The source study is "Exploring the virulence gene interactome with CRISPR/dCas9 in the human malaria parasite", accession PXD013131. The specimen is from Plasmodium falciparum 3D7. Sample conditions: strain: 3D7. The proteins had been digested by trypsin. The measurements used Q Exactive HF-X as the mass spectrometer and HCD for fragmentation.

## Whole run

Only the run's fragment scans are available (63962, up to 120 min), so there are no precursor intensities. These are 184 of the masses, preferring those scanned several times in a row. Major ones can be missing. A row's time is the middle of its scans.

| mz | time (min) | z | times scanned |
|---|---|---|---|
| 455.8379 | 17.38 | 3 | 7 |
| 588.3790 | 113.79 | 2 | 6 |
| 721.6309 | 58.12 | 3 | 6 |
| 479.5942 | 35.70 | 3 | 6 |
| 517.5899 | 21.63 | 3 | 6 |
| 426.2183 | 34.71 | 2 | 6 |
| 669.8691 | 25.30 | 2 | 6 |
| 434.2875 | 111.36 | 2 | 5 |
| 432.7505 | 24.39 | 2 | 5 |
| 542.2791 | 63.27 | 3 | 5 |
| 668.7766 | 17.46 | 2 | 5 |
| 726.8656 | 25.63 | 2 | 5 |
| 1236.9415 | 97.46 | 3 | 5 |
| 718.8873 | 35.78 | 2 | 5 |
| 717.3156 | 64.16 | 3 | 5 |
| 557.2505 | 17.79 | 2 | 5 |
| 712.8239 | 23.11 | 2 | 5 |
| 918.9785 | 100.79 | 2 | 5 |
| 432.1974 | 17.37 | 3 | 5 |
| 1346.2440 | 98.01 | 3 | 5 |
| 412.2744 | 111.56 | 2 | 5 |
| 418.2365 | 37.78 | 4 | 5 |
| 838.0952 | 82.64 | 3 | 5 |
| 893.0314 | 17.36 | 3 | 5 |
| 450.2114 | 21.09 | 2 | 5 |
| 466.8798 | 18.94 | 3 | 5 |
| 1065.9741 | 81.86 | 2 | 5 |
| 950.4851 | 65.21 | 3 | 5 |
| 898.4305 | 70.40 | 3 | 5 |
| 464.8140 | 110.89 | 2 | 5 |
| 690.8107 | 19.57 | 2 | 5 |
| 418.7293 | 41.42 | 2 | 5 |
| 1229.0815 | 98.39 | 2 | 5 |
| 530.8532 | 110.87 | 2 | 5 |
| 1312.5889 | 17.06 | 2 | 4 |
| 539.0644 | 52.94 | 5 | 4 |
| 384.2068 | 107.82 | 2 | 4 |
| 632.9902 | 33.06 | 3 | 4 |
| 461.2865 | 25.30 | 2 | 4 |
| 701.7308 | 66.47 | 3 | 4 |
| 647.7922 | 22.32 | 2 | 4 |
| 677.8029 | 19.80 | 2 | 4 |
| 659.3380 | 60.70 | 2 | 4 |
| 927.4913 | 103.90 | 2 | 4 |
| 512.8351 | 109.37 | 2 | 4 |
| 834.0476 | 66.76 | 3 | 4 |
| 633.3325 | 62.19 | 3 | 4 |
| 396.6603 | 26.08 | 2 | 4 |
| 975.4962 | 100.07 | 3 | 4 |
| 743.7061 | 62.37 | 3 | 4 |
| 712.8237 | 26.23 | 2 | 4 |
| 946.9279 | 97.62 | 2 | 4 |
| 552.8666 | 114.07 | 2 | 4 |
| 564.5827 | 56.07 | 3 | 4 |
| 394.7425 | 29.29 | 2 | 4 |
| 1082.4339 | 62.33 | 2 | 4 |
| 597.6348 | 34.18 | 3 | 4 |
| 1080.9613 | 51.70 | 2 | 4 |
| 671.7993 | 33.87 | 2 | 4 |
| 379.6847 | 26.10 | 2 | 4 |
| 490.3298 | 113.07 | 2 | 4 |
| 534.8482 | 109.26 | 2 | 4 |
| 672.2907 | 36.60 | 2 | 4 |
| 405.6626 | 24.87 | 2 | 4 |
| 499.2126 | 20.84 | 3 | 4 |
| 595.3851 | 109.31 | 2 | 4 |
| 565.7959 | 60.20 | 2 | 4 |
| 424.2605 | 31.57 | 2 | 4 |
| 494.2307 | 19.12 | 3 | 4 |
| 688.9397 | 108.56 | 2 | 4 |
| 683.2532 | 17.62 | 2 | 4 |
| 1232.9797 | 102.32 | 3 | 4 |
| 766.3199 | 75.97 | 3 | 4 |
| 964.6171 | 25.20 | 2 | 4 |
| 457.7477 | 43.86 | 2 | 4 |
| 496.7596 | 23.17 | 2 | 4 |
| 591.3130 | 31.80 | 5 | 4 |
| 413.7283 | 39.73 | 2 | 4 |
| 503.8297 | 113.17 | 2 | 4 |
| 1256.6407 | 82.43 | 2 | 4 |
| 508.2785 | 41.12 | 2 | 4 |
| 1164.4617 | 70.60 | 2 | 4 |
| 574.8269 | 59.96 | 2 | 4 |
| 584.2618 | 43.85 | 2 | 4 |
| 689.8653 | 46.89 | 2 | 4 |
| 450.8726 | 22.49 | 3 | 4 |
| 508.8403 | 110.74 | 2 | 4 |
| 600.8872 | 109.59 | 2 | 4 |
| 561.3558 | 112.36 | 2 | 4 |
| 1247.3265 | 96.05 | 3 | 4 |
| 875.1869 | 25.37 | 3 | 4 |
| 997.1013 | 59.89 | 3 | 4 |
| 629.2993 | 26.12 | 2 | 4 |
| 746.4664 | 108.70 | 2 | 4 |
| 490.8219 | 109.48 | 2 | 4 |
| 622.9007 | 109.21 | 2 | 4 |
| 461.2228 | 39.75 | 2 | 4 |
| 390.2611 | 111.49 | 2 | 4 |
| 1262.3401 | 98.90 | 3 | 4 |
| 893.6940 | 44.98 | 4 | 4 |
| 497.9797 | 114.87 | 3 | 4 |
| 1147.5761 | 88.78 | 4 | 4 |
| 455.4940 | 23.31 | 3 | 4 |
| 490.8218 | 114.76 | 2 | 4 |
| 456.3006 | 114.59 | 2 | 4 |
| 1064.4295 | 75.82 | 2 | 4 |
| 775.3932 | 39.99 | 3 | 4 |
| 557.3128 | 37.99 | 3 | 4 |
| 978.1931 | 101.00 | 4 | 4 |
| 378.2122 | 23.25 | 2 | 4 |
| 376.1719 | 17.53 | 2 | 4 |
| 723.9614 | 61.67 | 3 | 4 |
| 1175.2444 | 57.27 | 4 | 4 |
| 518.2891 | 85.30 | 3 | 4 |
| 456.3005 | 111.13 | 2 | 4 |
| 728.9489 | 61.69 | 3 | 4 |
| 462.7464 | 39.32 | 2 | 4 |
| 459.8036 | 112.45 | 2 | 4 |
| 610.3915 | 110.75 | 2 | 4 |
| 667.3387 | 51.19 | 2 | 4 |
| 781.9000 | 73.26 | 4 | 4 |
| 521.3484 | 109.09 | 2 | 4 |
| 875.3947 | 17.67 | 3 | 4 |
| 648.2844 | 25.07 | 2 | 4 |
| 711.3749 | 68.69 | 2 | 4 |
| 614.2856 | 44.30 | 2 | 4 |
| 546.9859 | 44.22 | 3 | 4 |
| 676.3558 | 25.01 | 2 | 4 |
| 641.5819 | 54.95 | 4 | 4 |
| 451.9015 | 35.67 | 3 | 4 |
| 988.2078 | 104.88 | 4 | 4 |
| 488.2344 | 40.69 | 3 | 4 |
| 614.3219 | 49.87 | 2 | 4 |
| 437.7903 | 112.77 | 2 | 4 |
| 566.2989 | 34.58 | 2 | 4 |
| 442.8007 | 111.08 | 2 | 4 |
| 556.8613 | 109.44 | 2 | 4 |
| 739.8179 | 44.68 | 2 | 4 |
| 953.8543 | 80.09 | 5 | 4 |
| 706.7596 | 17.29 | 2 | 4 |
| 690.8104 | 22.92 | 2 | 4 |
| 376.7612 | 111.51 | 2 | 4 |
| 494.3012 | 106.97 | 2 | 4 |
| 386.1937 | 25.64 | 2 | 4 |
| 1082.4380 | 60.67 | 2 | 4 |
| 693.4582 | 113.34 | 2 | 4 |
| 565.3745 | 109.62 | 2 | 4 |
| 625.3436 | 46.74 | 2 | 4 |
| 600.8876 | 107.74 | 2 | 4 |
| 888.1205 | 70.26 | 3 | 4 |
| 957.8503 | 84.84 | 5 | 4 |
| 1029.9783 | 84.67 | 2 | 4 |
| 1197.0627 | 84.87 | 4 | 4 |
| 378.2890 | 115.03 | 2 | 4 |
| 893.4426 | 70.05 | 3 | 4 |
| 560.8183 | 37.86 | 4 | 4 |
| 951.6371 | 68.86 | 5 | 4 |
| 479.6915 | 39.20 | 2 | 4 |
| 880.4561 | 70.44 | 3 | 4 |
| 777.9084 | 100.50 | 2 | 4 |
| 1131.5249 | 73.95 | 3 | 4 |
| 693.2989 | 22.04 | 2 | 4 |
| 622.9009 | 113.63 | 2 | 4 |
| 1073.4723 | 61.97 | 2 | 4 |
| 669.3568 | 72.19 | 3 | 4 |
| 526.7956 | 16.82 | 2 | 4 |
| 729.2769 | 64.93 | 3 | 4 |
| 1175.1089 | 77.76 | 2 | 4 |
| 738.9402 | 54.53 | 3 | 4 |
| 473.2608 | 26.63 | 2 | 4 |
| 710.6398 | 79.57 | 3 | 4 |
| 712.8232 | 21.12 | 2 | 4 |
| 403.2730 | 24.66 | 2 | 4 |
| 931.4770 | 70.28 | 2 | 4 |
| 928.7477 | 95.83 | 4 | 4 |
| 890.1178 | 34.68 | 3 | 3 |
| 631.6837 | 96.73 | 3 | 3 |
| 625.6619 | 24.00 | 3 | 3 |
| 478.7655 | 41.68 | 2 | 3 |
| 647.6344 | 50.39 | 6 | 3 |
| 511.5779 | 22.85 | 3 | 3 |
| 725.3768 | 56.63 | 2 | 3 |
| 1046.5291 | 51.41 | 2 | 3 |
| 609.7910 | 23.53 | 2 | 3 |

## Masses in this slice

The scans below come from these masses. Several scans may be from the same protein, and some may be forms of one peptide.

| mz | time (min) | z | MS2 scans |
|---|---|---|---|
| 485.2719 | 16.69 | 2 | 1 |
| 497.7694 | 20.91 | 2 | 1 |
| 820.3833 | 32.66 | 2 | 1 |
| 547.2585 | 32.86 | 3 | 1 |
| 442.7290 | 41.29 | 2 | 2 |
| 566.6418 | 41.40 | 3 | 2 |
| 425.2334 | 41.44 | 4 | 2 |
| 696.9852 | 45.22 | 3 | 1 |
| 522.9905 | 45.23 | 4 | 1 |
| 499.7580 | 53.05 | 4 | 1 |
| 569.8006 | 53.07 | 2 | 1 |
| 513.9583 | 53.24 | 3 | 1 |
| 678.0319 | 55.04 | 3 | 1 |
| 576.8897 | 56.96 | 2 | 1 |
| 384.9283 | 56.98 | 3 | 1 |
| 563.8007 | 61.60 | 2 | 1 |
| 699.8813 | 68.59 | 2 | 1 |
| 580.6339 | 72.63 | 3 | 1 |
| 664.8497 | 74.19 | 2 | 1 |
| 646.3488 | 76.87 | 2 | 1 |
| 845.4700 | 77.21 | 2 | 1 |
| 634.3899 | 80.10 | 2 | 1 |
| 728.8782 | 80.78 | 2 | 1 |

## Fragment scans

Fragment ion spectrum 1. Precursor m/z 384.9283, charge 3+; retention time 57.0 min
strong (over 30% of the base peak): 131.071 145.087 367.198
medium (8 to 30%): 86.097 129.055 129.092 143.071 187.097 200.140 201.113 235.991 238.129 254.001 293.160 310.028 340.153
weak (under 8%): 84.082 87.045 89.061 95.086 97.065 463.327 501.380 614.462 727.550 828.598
Assigned peaks: 501.380 [y4], 614.462 [y5], 727.550 [y6], 828.598 [y7], 463.327 [y8(2+)], 200.140 [a2], 84.082 [imm K-NH3], 86.097 [imm L/I]
Interpretation: NLPTILLLKK, strong
From: Thioredoxin-like mero protein (PF3D7_1104400, Q8IIV8)

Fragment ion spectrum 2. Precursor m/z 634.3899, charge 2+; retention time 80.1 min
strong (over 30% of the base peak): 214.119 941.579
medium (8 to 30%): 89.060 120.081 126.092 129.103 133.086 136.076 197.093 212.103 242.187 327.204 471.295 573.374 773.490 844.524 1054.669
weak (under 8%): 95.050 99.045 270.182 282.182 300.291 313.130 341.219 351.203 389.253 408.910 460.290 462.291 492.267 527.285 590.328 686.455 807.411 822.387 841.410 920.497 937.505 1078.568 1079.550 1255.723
Assigned peaks: 389.253 [y3], 460.290 [y4], 573.374 [y5], 686.455 [y6], 773.490 [y7], 844.524 [y8], 941.579 [y9], 471.295 [y9(2+)], 1054.669 [y10], 214.119 [b2], 327.204 [b3], 462.291 [y9-H2O(2+)], 197.093 [b2-NH3], 282.182 [internal-LPA]
Interpretation: VNLPASLLATLR, very strong
From: Translation elongation factor P/YeiP central domain-containing protein (PF3D7_0913400, Q8I318)

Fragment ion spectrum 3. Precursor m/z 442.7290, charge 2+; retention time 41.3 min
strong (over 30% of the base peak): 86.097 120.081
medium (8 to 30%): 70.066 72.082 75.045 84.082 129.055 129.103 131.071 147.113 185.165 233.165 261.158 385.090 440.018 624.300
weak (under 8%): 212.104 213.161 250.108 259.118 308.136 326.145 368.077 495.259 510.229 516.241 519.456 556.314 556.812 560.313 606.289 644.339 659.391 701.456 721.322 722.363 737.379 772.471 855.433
Assigned peaks: 147.113 [y1], 495.259 [y5], 737.379 [y7], 261.158 [b2], 624.300 [b5], 129.103 [y1-H2O], 606.289 [b5-H2O], 233.165 [a2], 84.082 [imm K-NH3], 86.097 [imm L/I], 120.081 [imm F]
Interpretation: FIESFGGK, very strong
From: Hsc70-interacting protein (PF3D7_0527500, Q8I3J0)

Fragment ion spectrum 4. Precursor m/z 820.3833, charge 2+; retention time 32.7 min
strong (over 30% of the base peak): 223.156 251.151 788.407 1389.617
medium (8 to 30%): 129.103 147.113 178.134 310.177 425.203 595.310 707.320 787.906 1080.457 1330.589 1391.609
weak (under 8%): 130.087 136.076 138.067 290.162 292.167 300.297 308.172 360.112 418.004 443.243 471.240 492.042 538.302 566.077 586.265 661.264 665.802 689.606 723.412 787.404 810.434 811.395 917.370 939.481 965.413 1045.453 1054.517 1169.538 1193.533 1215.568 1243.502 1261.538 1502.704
Assigned peaks: 147.113 [y1], 310.177 [y2], 425.203 [y3], 595.310 [y5], 723.412 [y6], 810.434 [y7], 939.481 [y8], 1054.517 [y9], 1169.538 [y10], 1389.617 [y12], 1502.704 [y13], 251.151 [b2], 308.172 [b3], 471.240 [b4], 586.265 [b5], 917.370 [b8], 1045.453 [b9], 1215.568 [b11], 1330.589 [b12], 665.802 [b12(2+)], 129.103 [y1-H2O], 130.087 [y1-NH3], 292.167 [y2-H2O], 290.162 [b3-H2O], 223.156 [a2], 443.243 [a4], 136.076 [imm Y]
Interpretation: HIGYDDESKGLDYK, very strong
From: S-adenosylmethionine synthase (PF3D7_0922200, Q7K6A4)

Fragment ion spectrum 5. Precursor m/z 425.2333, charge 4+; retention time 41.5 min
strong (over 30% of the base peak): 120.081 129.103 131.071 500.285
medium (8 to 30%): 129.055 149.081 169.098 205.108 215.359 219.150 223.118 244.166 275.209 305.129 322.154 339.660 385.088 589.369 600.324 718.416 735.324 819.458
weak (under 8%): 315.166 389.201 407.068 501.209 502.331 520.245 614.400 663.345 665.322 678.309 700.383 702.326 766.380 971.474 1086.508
Assigned peaks: 275.209 [y2], 502.331 [y4], 589.369 [y5], 718.416 [y6], 819.458 [y7], 766.380 [b6], 129.103 [y1-H2O], 219.150 [a2], 315.166 [internal-SNI], 520.245 [internal-FKDE], 120.081 [imm F]
Interpretation: FVFKDEITESNIKK, strong
From: Thioredoxin-like mero protein (PF3D7_1104400, Q8IIV8)

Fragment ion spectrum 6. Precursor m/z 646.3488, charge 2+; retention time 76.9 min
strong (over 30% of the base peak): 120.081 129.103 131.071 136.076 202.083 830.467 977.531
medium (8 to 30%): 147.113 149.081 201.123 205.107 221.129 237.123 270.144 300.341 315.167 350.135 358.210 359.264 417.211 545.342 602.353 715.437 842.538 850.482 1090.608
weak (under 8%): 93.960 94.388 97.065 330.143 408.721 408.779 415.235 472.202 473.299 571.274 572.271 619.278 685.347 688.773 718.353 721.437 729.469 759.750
Assigned peaks: 147.113 [y1], 359.264 [y3], 602.353 [y5], 715.437 [y6], 830.467 [y7], 977.531 [y8], 1090.608 [y9], 202.083 [b2], 315.167 [b3], 129.103 [y1-H2O], 472.202 [internal-DLNE], 120.081 [imm F]
Interpretation: SNLFDLNEVIK, very strong
From: Oocyst capsule protein (PF3D7_0419400, Q8I1P3)

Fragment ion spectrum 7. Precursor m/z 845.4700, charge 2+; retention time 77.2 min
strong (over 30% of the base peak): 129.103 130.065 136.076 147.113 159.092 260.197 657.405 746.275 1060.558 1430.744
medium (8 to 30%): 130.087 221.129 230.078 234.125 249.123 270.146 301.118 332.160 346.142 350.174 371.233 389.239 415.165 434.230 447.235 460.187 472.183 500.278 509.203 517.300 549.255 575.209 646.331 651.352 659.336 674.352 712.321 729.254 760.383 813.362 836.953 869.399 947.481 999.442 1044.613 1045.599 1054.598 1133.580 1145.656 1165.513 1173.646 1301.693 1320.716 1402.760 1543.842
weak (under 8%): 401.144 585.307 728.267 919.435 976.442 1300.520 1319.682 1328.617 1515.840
Assigned peaks: 147.113 [y1], 260.197 [y2], 389.239 [y3], 517.300 [y4], 1044.613 [y9], 657.405 [y11(2+)], 646.331 [b5], 947.481 [b8], 1060.558 [b9], 1173.646 [b10], 1301.693 [b11], 651.352 [b11(2+)], 1430.744 [b12], 1543.842 [b13], 129.103 [y1-H2O], 130.087 [y1-NH3], 371.233 [y3-H2O], 500.278 [y4-NH3], 234.125 [a2], 1515.840 [a13], 836.953 [precursor-NH3(2+)]
Interpretation: NFDLRPGFIIQELK, very strong
From: S-adenosylmethionine synthase (PF3D7_0922200, Q7K6A4)

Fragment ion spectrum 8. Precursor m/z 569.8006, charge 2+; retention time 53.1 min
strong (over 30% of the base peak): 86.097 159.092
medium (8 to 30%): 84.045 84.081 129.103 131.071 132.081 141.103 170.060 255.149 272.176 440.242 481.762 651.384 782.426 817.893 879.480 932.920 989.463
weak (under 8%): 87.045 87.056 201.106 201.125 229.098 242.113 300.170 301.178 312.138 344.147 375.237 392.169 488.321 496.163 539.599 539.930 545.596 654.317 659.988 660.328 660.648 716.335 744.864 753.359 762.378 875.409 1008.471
Assigned peaks: 375.237 [y3], 488.321 [y4], 651.384 [y5], 782.426 [y6], 879.480 [y7], 440.242 [y7(2+)], 481.762 [y8-H2O(2+)], 242.113 [b3-H2O], 86.097 [imm L/I]
Interpretation: ASTPMYILSR, very strong
From: asparagine synthase (glutamine-hydrolyzing) (PF3D7_0309500, O77330)

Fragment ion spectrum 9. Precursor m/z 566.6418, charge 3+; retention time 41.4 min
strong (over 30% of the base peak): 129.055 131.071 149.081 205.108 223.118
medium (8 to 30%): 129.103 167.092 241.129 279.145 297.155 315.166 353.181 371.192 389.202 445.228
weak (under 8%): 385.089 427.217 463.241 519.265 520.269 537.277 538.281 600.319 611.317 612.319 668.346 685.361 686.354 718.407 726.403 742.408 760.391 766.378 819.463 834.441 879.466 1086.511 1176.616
Same neutral mass as scan 5, in a different charge state and at about the same time. Recurring here: scan 5's b6, y6 and y7.
Assigned peaks: 718.407 [y6], 819.463 [y7], 1176.616 [y10], 726.403 [y12(2+)], 766.378 [b6], 879.466 [b7], 129.103 [y1-H2O]
Interpretation: FVFKDEITESNIKK, strong
From: Thioredoxin-like mero protein (PF3D7_1104400, Q8IIV8)

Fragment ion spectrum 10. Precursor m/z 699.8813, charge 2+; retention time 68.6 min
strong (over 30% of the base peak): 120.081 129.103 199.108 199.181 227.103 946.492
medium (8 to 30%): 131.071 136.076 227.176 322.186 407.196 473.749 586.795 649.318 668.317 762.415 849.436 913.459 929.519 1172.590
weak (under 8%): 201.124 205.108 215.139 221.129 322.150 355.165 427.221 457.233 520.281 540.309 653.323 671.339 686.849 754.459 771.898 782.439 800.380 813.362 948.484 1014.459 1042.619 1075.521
Assigned peaks: 407.196 [y3], 520.281 [y4], 649.318 [y5], 762.415 [y6], 849.436 [y7], 946.492 [y8], 473.749 [y8(2+)], 1075.521 [y9], 1172.590 [y10], 586.795 [y10(2+)], 227.176 [b2], 129.103 [y1-H2O], 199.181 [a2], 199.108 [internal-PE-CO], 201.124 [internal-SI], 227.103 [internal-PE], 427.221 [internal-EPSI], 671.339 [internal-PSIEIM]
Interpretation: LLPEPSIEIMEK, very strong
From: Protein disulfide isomerase (PF3D7_0919400, Q8I2V9)

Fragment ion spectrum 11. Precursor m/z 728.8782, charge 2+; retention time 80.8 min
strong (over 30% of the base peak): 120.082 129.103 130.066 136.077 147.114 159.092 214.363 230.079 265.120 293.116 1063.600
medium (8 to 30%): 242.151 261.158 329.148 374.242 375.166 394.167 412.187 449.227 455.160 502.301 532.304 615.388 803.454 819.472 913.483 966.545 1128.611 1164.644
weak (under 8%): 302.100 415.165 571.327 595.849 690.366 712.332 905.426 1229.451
Assigned peaks: 147.114 [y1], 261.158 [y2], 374.242 [y3], 502.301 [y4], 615.388 [y5], 819.472 [y7], 966.545 [y8], 1063.600 [y9], 532.304 [y9(2+)], 1164.644 [y10], 293.116 [b2], 394.167 [b3], 129.103 [y1-H2O], 265.120 [a2], 242.151 [internal-LQ], 690.366 [internal-PFGFLQ], 120.082 [imm F], 136.077 [imm Y]
Interpretation: YETPFGFLQINK, very strong
From: Memo-like protein (PF3D7_0417500.1, C0H4B1)

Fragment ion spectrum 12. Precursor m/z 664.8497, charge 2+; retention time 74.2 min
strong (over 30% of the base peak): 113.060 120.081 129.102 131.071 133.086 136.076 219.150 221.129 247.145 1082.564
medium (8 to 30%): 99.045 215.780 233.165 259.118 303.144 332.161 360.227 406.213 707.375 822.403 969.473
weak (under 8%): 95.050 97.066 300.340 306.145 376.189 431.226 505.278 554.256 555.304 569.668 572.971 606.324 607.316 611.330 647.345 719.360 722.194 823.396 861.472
Assigned peaks: 406.213 [y3], 505.278 [y4], 606.324 [y5], 707.375 [y6], 822.403 [y7], 969.473 [y8], 1082.564 [y9], 247.145 [b2], 360.227 [b3], 129.102 [y1-H2O], 219.150 [a2], 376.189 [internal-LFD], 120.081 [imm F]
Interpretation: VFLFDTTVMQK, very strong
From: Uncharacterized protein (PF3D7_1448300, Q8IKZ0)

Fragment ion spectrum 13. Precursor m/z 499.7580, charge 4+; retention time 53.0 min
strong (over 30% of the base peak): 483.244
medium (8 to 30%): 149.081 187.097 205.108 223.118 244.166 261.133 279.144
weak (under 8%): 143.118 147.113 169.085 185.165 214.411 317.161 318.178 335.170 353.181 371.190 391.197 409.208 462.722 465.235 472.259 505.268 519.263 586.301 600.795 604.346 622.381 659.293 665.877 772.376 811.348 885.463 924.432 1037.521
Assigned peaks: 147.113 [y1], 244.166 [y2], 472.259 [y4], 586.301 [y5], 811.348 [b7], 924.432 [b8], 462.722 [b8(2+)], 1037.521 [b9], 519.263 [b9(2+)], 600.795 [b10(2+)]
Interpretation: SSNTHHFLIYPINPMPK, strong
From: Thioredoxin-like mero protein (PF3D7_1104400, Q8IIV8)

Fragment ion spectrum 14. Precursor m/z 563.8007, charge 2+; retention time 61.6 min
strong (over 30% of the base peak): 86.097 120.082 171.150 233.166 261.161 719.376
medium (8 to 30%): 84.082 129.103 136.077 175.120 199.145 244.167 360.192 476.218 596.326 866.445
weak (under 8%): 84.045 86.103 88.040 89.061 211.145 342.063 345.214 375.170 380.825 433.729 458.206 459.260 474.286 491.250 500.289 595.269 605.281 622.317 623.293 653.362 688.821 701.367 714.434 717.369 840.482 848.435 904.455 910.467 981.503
Assigned peaks: 244.167 [y2], 345.214 [y3], 459.260 [y4], 622.317 [y5], 719.376 [y6], 360.192 [y6(2+)], 866.445 [y7], 433.729 [y7(2+)], 261.161 [b2], 129.103 [y1-H2O], 701.367 [y6-H2O], 848.435 [y7-H2O], 233.166 [a2], 375.170 [internal-PYN], 476.218 [internal-PYNT], 84.082 [imm K-NH3], 86.097 [imm L/I], 120.082 [imm F], 136.077 [imm Y]
Interpretation: FLFPYNTPK, very strong
From: asparagine synthase (glutamine-hydrolyzing) (PF3D7_0309500, O77330)

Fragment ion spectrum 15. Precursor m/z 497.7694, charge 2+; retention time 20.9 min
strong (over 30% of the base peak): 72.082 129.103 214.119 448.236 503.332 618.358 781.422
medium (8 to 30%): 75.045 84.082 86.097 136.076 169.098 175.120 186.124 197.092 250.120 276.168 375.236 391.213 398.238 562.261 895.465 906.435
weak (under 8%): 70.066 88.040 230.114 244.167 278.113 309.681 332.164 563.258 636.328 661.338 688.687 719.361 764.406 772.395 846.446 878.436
Assigned peaks: 175.120 [y1], 276.168 [y2], 375.236 [y3], 503.332 [y4], 618.358 [y5], 309.681 [y5(2+)], 781.422 [y6], 391.213 [y6(2+)], 895.465 [y7], 448.236 [y7(2+)], 214.119 [b2], 878.436 [y7-NH3], 197.092 [b2-NH3], 186.124 [a2], 250.120 [internal-NY-CO], 278.113 [internal-NY], 72.082 [imm V], 84.082 [imm K-NH3], 88.040 [imm D], 136.076 [imm Y]
Interpretation: VNYDKVTR, very strong
From: S-adenosylmethionine synthase (PF3D7_0922200, Q7K6A4)

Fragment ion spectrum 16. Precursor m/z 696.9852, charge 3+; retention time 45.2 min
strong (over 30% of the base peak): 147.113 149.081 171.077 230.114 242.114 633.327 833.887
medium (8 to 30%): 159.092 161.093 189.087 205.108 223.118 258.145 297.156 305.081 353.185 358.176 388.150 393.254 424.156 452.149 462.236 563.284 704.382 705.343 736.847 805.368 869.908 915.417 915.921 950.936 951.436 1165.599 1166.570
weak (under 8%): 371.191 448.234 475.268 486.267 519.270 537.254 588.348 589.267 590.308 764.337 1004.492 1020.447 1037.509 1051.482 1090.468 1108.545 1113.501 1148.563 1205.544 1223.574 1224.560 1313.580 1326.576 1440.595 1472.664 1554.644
Assigned peaks: 147.113 [y1], 462.236 [y3], 563.284 [y4], 736.847 [y12(2+)], 805.368 [y13(2+)], 833.887 [y14(2+)], 915.417 [y15(2+)], 950.936 [y16(2+)], 189.087 [b2], 764.337 [b7], 258.145 [y2-H2O], 171.077 [b2-H2O], 242.114 [b3-H2O], 161.093 [a2], 159.092 [imm W], 915.921 [y15(2+)+i], 951.436 [y16(2+)+i]
Interpretation: TSAYGHFGREGDTFTWEK, very strong
From: S-adenosylmethionine synthase (PF3D7_0922200, Q7K6A4)

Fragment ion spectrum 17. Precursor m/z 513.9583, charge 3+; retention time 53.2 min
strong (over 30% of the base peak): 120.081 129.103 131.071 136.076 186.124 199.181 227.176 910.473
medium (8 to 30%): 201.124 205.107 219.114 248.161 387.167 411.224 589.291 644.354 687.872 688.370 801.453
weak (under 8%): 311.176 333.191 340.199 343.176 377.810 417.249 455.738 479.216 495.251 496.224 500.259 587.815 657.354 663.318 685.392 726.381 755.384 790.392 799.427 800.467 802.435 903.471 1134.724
Assigned peaks: 248.161 [y2], 411.224 [y3], 726.381 [y6], 910.473 [y8], 455.738 [y8(2+)], 657.354 [y12(2+)], 227.176 [b2], 129.103 [y1-H2O], 688.370 [b13-H2O(2+)], 199.181 [a2], 186.124 [internal-GK], 219.114 [internal-AF], 333.191 [internal-FGK], 387.167 [internal-PSAM], 663.318 [internal-PSAMIY], 120.081 [imm F], 136.076 [imm Y]
Interpretation: IIAFGKPSAMIYTK, strong
From: Hsc70-interacting protein (PF3D7_0527500, Q8I3J0)

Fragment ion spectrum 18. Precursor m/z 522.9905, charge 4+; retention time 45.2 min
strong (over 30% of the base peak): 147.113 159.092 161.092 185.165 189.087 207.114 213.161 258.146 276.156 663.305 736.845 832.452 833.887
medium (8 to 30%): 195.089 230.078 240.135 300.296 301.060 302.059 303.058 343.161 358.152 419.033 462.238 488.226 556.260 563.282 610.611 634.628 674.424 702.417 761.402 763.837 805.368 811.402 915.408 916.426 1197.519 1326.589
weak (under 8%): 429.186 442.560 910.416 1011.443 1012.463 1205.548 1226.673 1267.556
Same neutral mass as scan 16, at another charge and at about the same time. The peaks in common include that scan's b2, y1, y3, y4, y12(2+), y13(2+), y14(2+) and y15(2+).
Assigned peaks: 147.113 [y1], 276.156 [y2], 462.238 [y3], 563.282 [y4], 811.402 [y6], 663.305 [y11(2+)], 736.845 [y12(2+)], 805.368 [y13(2+)], 833.887 [y14(2+)], 556.260 [y14(3+)], 915.408 [y15(2+)], 610.611 [y15(3+)], 189.087 [b2], 763.837 [b14(2+)], 258.146 [y2-H2O], 161.092 [a2], 195.089 [internal-GH], 358.152 [internal-YGH], 429.186 [internal-AYGH], 159.092 [imm W]
Interpretation: TSAYGHFGREGDTFTWEK, very strong
From: S-adenosylmethionine synthase (PF3D7_0922200, Q7K6A4)

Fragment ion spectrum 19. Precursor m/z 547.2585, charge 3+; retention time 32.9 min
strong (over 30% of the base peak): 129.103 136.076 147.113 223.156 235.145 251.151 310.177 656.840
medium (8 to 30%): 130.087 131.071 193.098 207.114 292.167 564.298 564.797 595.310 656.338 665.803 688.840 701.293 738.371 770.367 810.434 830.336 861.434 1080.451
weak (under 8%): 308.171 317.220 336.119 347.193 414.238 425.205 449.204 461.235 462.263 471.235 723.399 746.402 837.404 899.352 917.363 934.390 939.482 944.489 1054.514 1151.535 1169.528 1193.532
The same neutral mass as scan 4, at another charge and at about the same time. Recurring here: scan 4's y2, y3, y5, y6, y7, y8, y9 and y10.
Assigned peaks: 147.113 [y1], 310.177 [y2], 425.205 [y3], 595.310 [y5], 723.399 [y6], 810.434 [y7], 939.482 [y8], 1054.514 [y9], 1169.528 [y10], 251.151 [b2], 308.171 [b3], 471.235 [b4], 701.293 [b6], 830.336 [b7], 917.363 [b8], 665.803 [b12(2+)], 129.103 [y1-H2O], 130.087 [y1-NH3], 292.167 [y2-H2O], 461.235 [y8-H2O(2+)], 1151.535 [y10-H2O], 899.352 [b8-H2O], 223.156 [a2], 336.119 [internal-GYD], 414.238 [internal-KGLD], 449.204 [internal-IGYD], 136.076 [imm Y]
Interpretation: HIGYDDESKGLDYK, very strong
From: S-adenosylmethionine synthase (PF3D7_0922200, Q7K6A4)

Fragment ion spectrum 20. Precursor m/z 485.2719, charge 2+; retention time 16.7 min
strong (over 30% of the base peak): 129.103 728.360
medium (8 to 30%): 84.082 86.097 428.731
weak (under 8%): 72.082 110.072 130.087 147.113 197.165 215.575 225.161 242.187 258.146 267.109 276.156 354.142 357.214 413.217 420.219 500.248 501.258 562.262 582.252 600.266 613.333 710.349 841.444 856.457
Assigned peaks: 147.113 [y1], 276.156 [y2], 413.217 [y3], 500.248 [y4], 613.333 [y5], 728.360 [y6], 856.457 [y7], 428.731 [y7(2+)], 242.187 [b2], 357.214 [b3], 129.103 [y1-H2O], 130.087 [y1-NH3], 258.146 [y2-H2O], 710.349 [y6-H2O], 420.219 [y7-NH3(2+)], 225.161 [b2-NH3], 267.109 [internal-HE], 354.142 [internal-SHE], 84.082 [imm K-NH3], 86.097 [imm L/I], 110.072 [imm H]
Interpretation: IKDLSHEK, very strong
From: S-adenosylmethionine synthase (PF3D7_0922200, Q7K6A4)

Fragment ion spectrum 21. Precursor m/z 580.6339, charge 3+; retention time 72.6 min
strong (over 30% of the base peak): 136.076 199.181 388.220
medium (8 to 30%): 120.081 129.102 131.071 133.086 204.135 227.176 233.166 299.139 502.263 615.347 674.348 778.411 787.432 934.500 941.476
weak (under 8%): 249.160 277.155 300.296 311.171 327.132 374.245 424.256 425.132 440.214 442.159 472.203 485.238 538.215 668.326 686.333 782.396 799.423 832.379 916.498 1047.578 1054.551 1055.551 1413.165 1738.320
Assigned peaks: 204.135 [y2], 388.220 [y4], 502.263 [y5], 615.347 [y6], 778.411 [y7], 941.476 [y8], 1054.551 [y9], 227.176 [b2], 686.333 [b6], 799.423 [b7], 129.102 [y1-H2O], 485.238 [y5-NH3], 668.326 [b6-H2O], 782.396 [b7-NH3], 199.181 [a2], 249.160 [internal-LY-CO], 277.155 [internal-LY], 299.139 [internal-YY-CO], 327.132 [internal-YY], 472.203 [internal-LDNE], 136.076 [imm Y], 1055.551 [y9+i]
Interpretation: LLDNETLYYLNPSGK, very strong
From: S-adenosylmethionine synthase (PF3D7_0922200, Q7K6A4)

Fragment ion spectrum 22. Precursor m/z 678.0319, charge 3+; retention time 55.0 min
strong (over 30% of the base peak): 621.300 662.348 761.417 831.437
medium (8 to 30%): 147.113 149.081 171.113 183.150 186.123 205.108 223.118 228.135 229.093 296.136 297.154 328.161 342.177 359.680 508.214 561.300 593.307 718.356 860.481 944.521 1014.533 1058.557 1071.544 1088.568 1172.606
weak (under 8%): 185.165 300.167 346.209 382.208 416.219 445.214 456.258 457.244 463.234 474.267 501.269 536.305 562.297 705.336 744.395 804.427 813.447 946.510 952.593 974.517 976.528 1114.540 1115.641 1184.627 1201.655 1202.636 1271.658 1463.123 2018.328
Assigned peaks: 147.113 [y1], 346.209 [y3], 474.267 [y4], 561.300 [y5], 662.348 [y6], 761.417 [y7], 860.481 [y8], 1088.568 [y11], 1201.655 [y12], 296.136 [b3], 508.214 [b5], 621.300 [b6], 718.356 [b7], 359.680 [b7(2+)], 831.437 [b8], 416.219 [b8(2+)], 944.521 [b9], 1058.557 [b11], 1172.606 [b12], 456.258 [y4-H2O], 457.244 [y4-NH3], 744.395 [y7-NH3], 1071.544 [y11-NH3], 1184.627 [y12-NH3], 593.307 [a6], 171.113 [internal-IG], 228.135 [internal-IGG], 229.093 [internal-GGN], 328.161 [internal-QQA], 342.177 [internal-IGGN], 536.305 [internal-PDIPI]
Interpretation: SAHPDIPIIGGNVVTSQQAK, very strong
From: Inosine-5'-monophosphate dehydrogenase (PF3D7_0920800, Q8I2U5)

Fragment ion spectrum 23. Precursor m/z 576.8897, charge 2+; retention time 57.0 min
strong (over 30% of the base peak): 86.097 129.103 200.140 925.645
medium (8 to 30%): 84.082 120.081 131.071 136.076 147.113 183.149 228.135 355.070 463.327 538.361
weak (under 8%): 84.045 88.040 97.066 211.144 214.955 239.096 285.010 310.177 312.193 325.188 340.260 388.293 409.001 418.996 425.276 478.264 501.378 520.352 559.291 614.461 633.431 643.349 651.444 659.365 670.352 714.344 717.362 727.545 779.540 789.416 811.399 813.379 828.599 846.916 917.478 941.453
The same neutral mass as scan 1, at another charge and at about the same time. Shared peaks include scan 1's y4, y5, y6, y7 and y8(2+).
Assigned peaks: 147.113 [y1], 388.293 [y3], 501.378 [y4], 614.461 [y5], 727.545 [y6], 828.599 [y7], 925.645 [y8], 463.327 [y8(2+)], 228.135 [b2], 325.188 [b3], 129.103 [y1-H2O], 200.140 [a2], 183.149 [internal-LP-CO], 211.144 [internal-LP], 312.193 [internal-LPT], 340.260 [internal-ILL], 425.276 [internal-LPTI], 538.361 [internal-PTILL], 651.444 [internal-PTILLL], 84.082 [imm K-NH3], 86.097 [imm L/I]
Interpretation: NLPTILLLKK, very strong
From: Thioredoxin-like mero protein (PF3D7_1104400, Q8IIV8)

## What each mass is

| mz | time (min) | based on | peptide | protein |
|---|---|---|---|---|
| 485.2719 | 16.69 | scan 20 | IKDLSHEK | S-adenosylmethionine synthase (Q7K6A4) |
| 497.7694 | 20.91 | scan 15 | VNYDKVTR | S-adenosylmethionine synthase (Q7K6A4) |
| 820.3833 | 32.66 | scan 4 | HIGYDDESKGLDYK | S-adenosylmethionine synthase (Q7K6A4) |
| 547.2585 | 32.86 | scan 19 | HIGYDDESKGLDYK | S-adenosylmethionine synthase (Q7K6A4) |
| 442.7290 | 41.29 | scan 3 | FIESFGGK | Hsc70-interacting protein (Q8I3J0) |
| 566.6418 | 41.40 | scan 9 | FVFKDEITESNIKK | Thioredoxin-like mero protein (Q8IIV8) |
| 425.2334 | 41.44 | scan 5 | FVFKDEITESNIKK | Thioredoxin-like mero protein (Q8IIV8) |
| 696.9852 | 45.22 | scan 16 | TSAYGHFGREGDTFTWEK | S-adenosylmethionine synthase (Q7K6A4) |
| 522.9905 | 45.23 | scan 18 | TSAYGHFGREGDTFTWEK | S-adenosylmethionine synthase (Q7K6A4) |
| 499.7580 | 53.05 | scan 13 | SSNTHHFLIYPINPMPK | Thioredoxin-like mero protein (Q8IIV8) |
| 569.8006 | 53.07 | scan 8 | ASTPMYILSR | asparagine synthase (glutamine-hydrolyzing) (O77330) |
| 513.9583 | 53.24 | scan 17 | IIAFGKPSAMIYTK | Hsc70-interacting protein (Q8I3J0) |
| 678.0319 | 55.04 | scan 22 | SAHPDIPIIGGNVVTSQQAK | Inosine-5'-monophosphate dehydrogenase (Q8I2U5) |
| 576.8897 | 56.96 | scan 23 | NLPTILLLKK | Thioredoxin-like mero protein (Q8IIV8) |
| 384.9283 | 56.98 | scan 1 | NLPTILLLKK | Thioredoxin-like mero protein (Q8IIV8) |
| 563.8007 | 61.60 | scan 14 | FLFPYNTPK | asparagine synthase (glutamine-hydrolyzing) (O77330) |
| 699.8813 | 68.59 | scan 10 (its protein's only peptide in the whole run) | LLPEPSIEIMEK | Protein disulfide isomerase (Q8I2V9) (rests on one peptide) |
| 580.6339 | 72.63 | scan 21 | LLDNETLYYLNPSGK | S-adenosylmethionine synthase (Q7K6A4) |
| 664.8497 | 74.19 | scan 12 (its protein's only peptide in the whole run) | VFLFDTTVMQK | Uncharacterized protein (Q8IKZ0) (rests on one peptide) |
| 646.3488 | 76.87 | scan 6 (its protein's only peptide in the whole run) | SNLFDLNEVIK | Oocyst capsule protein (Q8I1P3) (rests on one peptide) |
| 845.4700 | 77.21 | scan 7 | NFDLRPGFIIQELK | S-adenosylmethionine synthase (Q7K6A4) |
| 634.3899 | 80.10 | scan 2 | VNLPASLLATLR | Translation elongation factor P/YeiP central domain-containing protein (Q8I318) |
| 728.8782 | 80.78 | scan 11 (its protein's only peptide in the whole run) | YETPFGFLQINK | Memo-like protein (C0H4B1) (rests on one peptide) |

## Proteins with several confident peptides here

- Scans 1, 5, 9, 13 and 23: 3 peptides of Thioredoxin-like mero protein (PF3D7_1104400, Q8IIV8). These scans cover residues 113-143 and 218-227 of its 424 residues.
- Scans 3 and 17: 2 peptides of Hsc70-interacting protein (PF3D7_0527500, Q8I3J0). These scans cover residues 35-42 and 156-169 of its 458 residues.
- Scans 4, 7, 15, 16, 18, 19, 20 and 21: 6 peptides of S-adenosylmethionine synthase (PF3D7_0922200, Q7K6A4). These scans cover residues 70-77, 82-95, 231-245, 350-363 and 372-397 of its 402 residues.
- Scans 8 and 14: 2 peptides of asparagine synthase (glutamine-hydrolyzing) (PF3D7_0309500, O77330). These scans cover residues 364-373 and 521-529 of its 610 residues.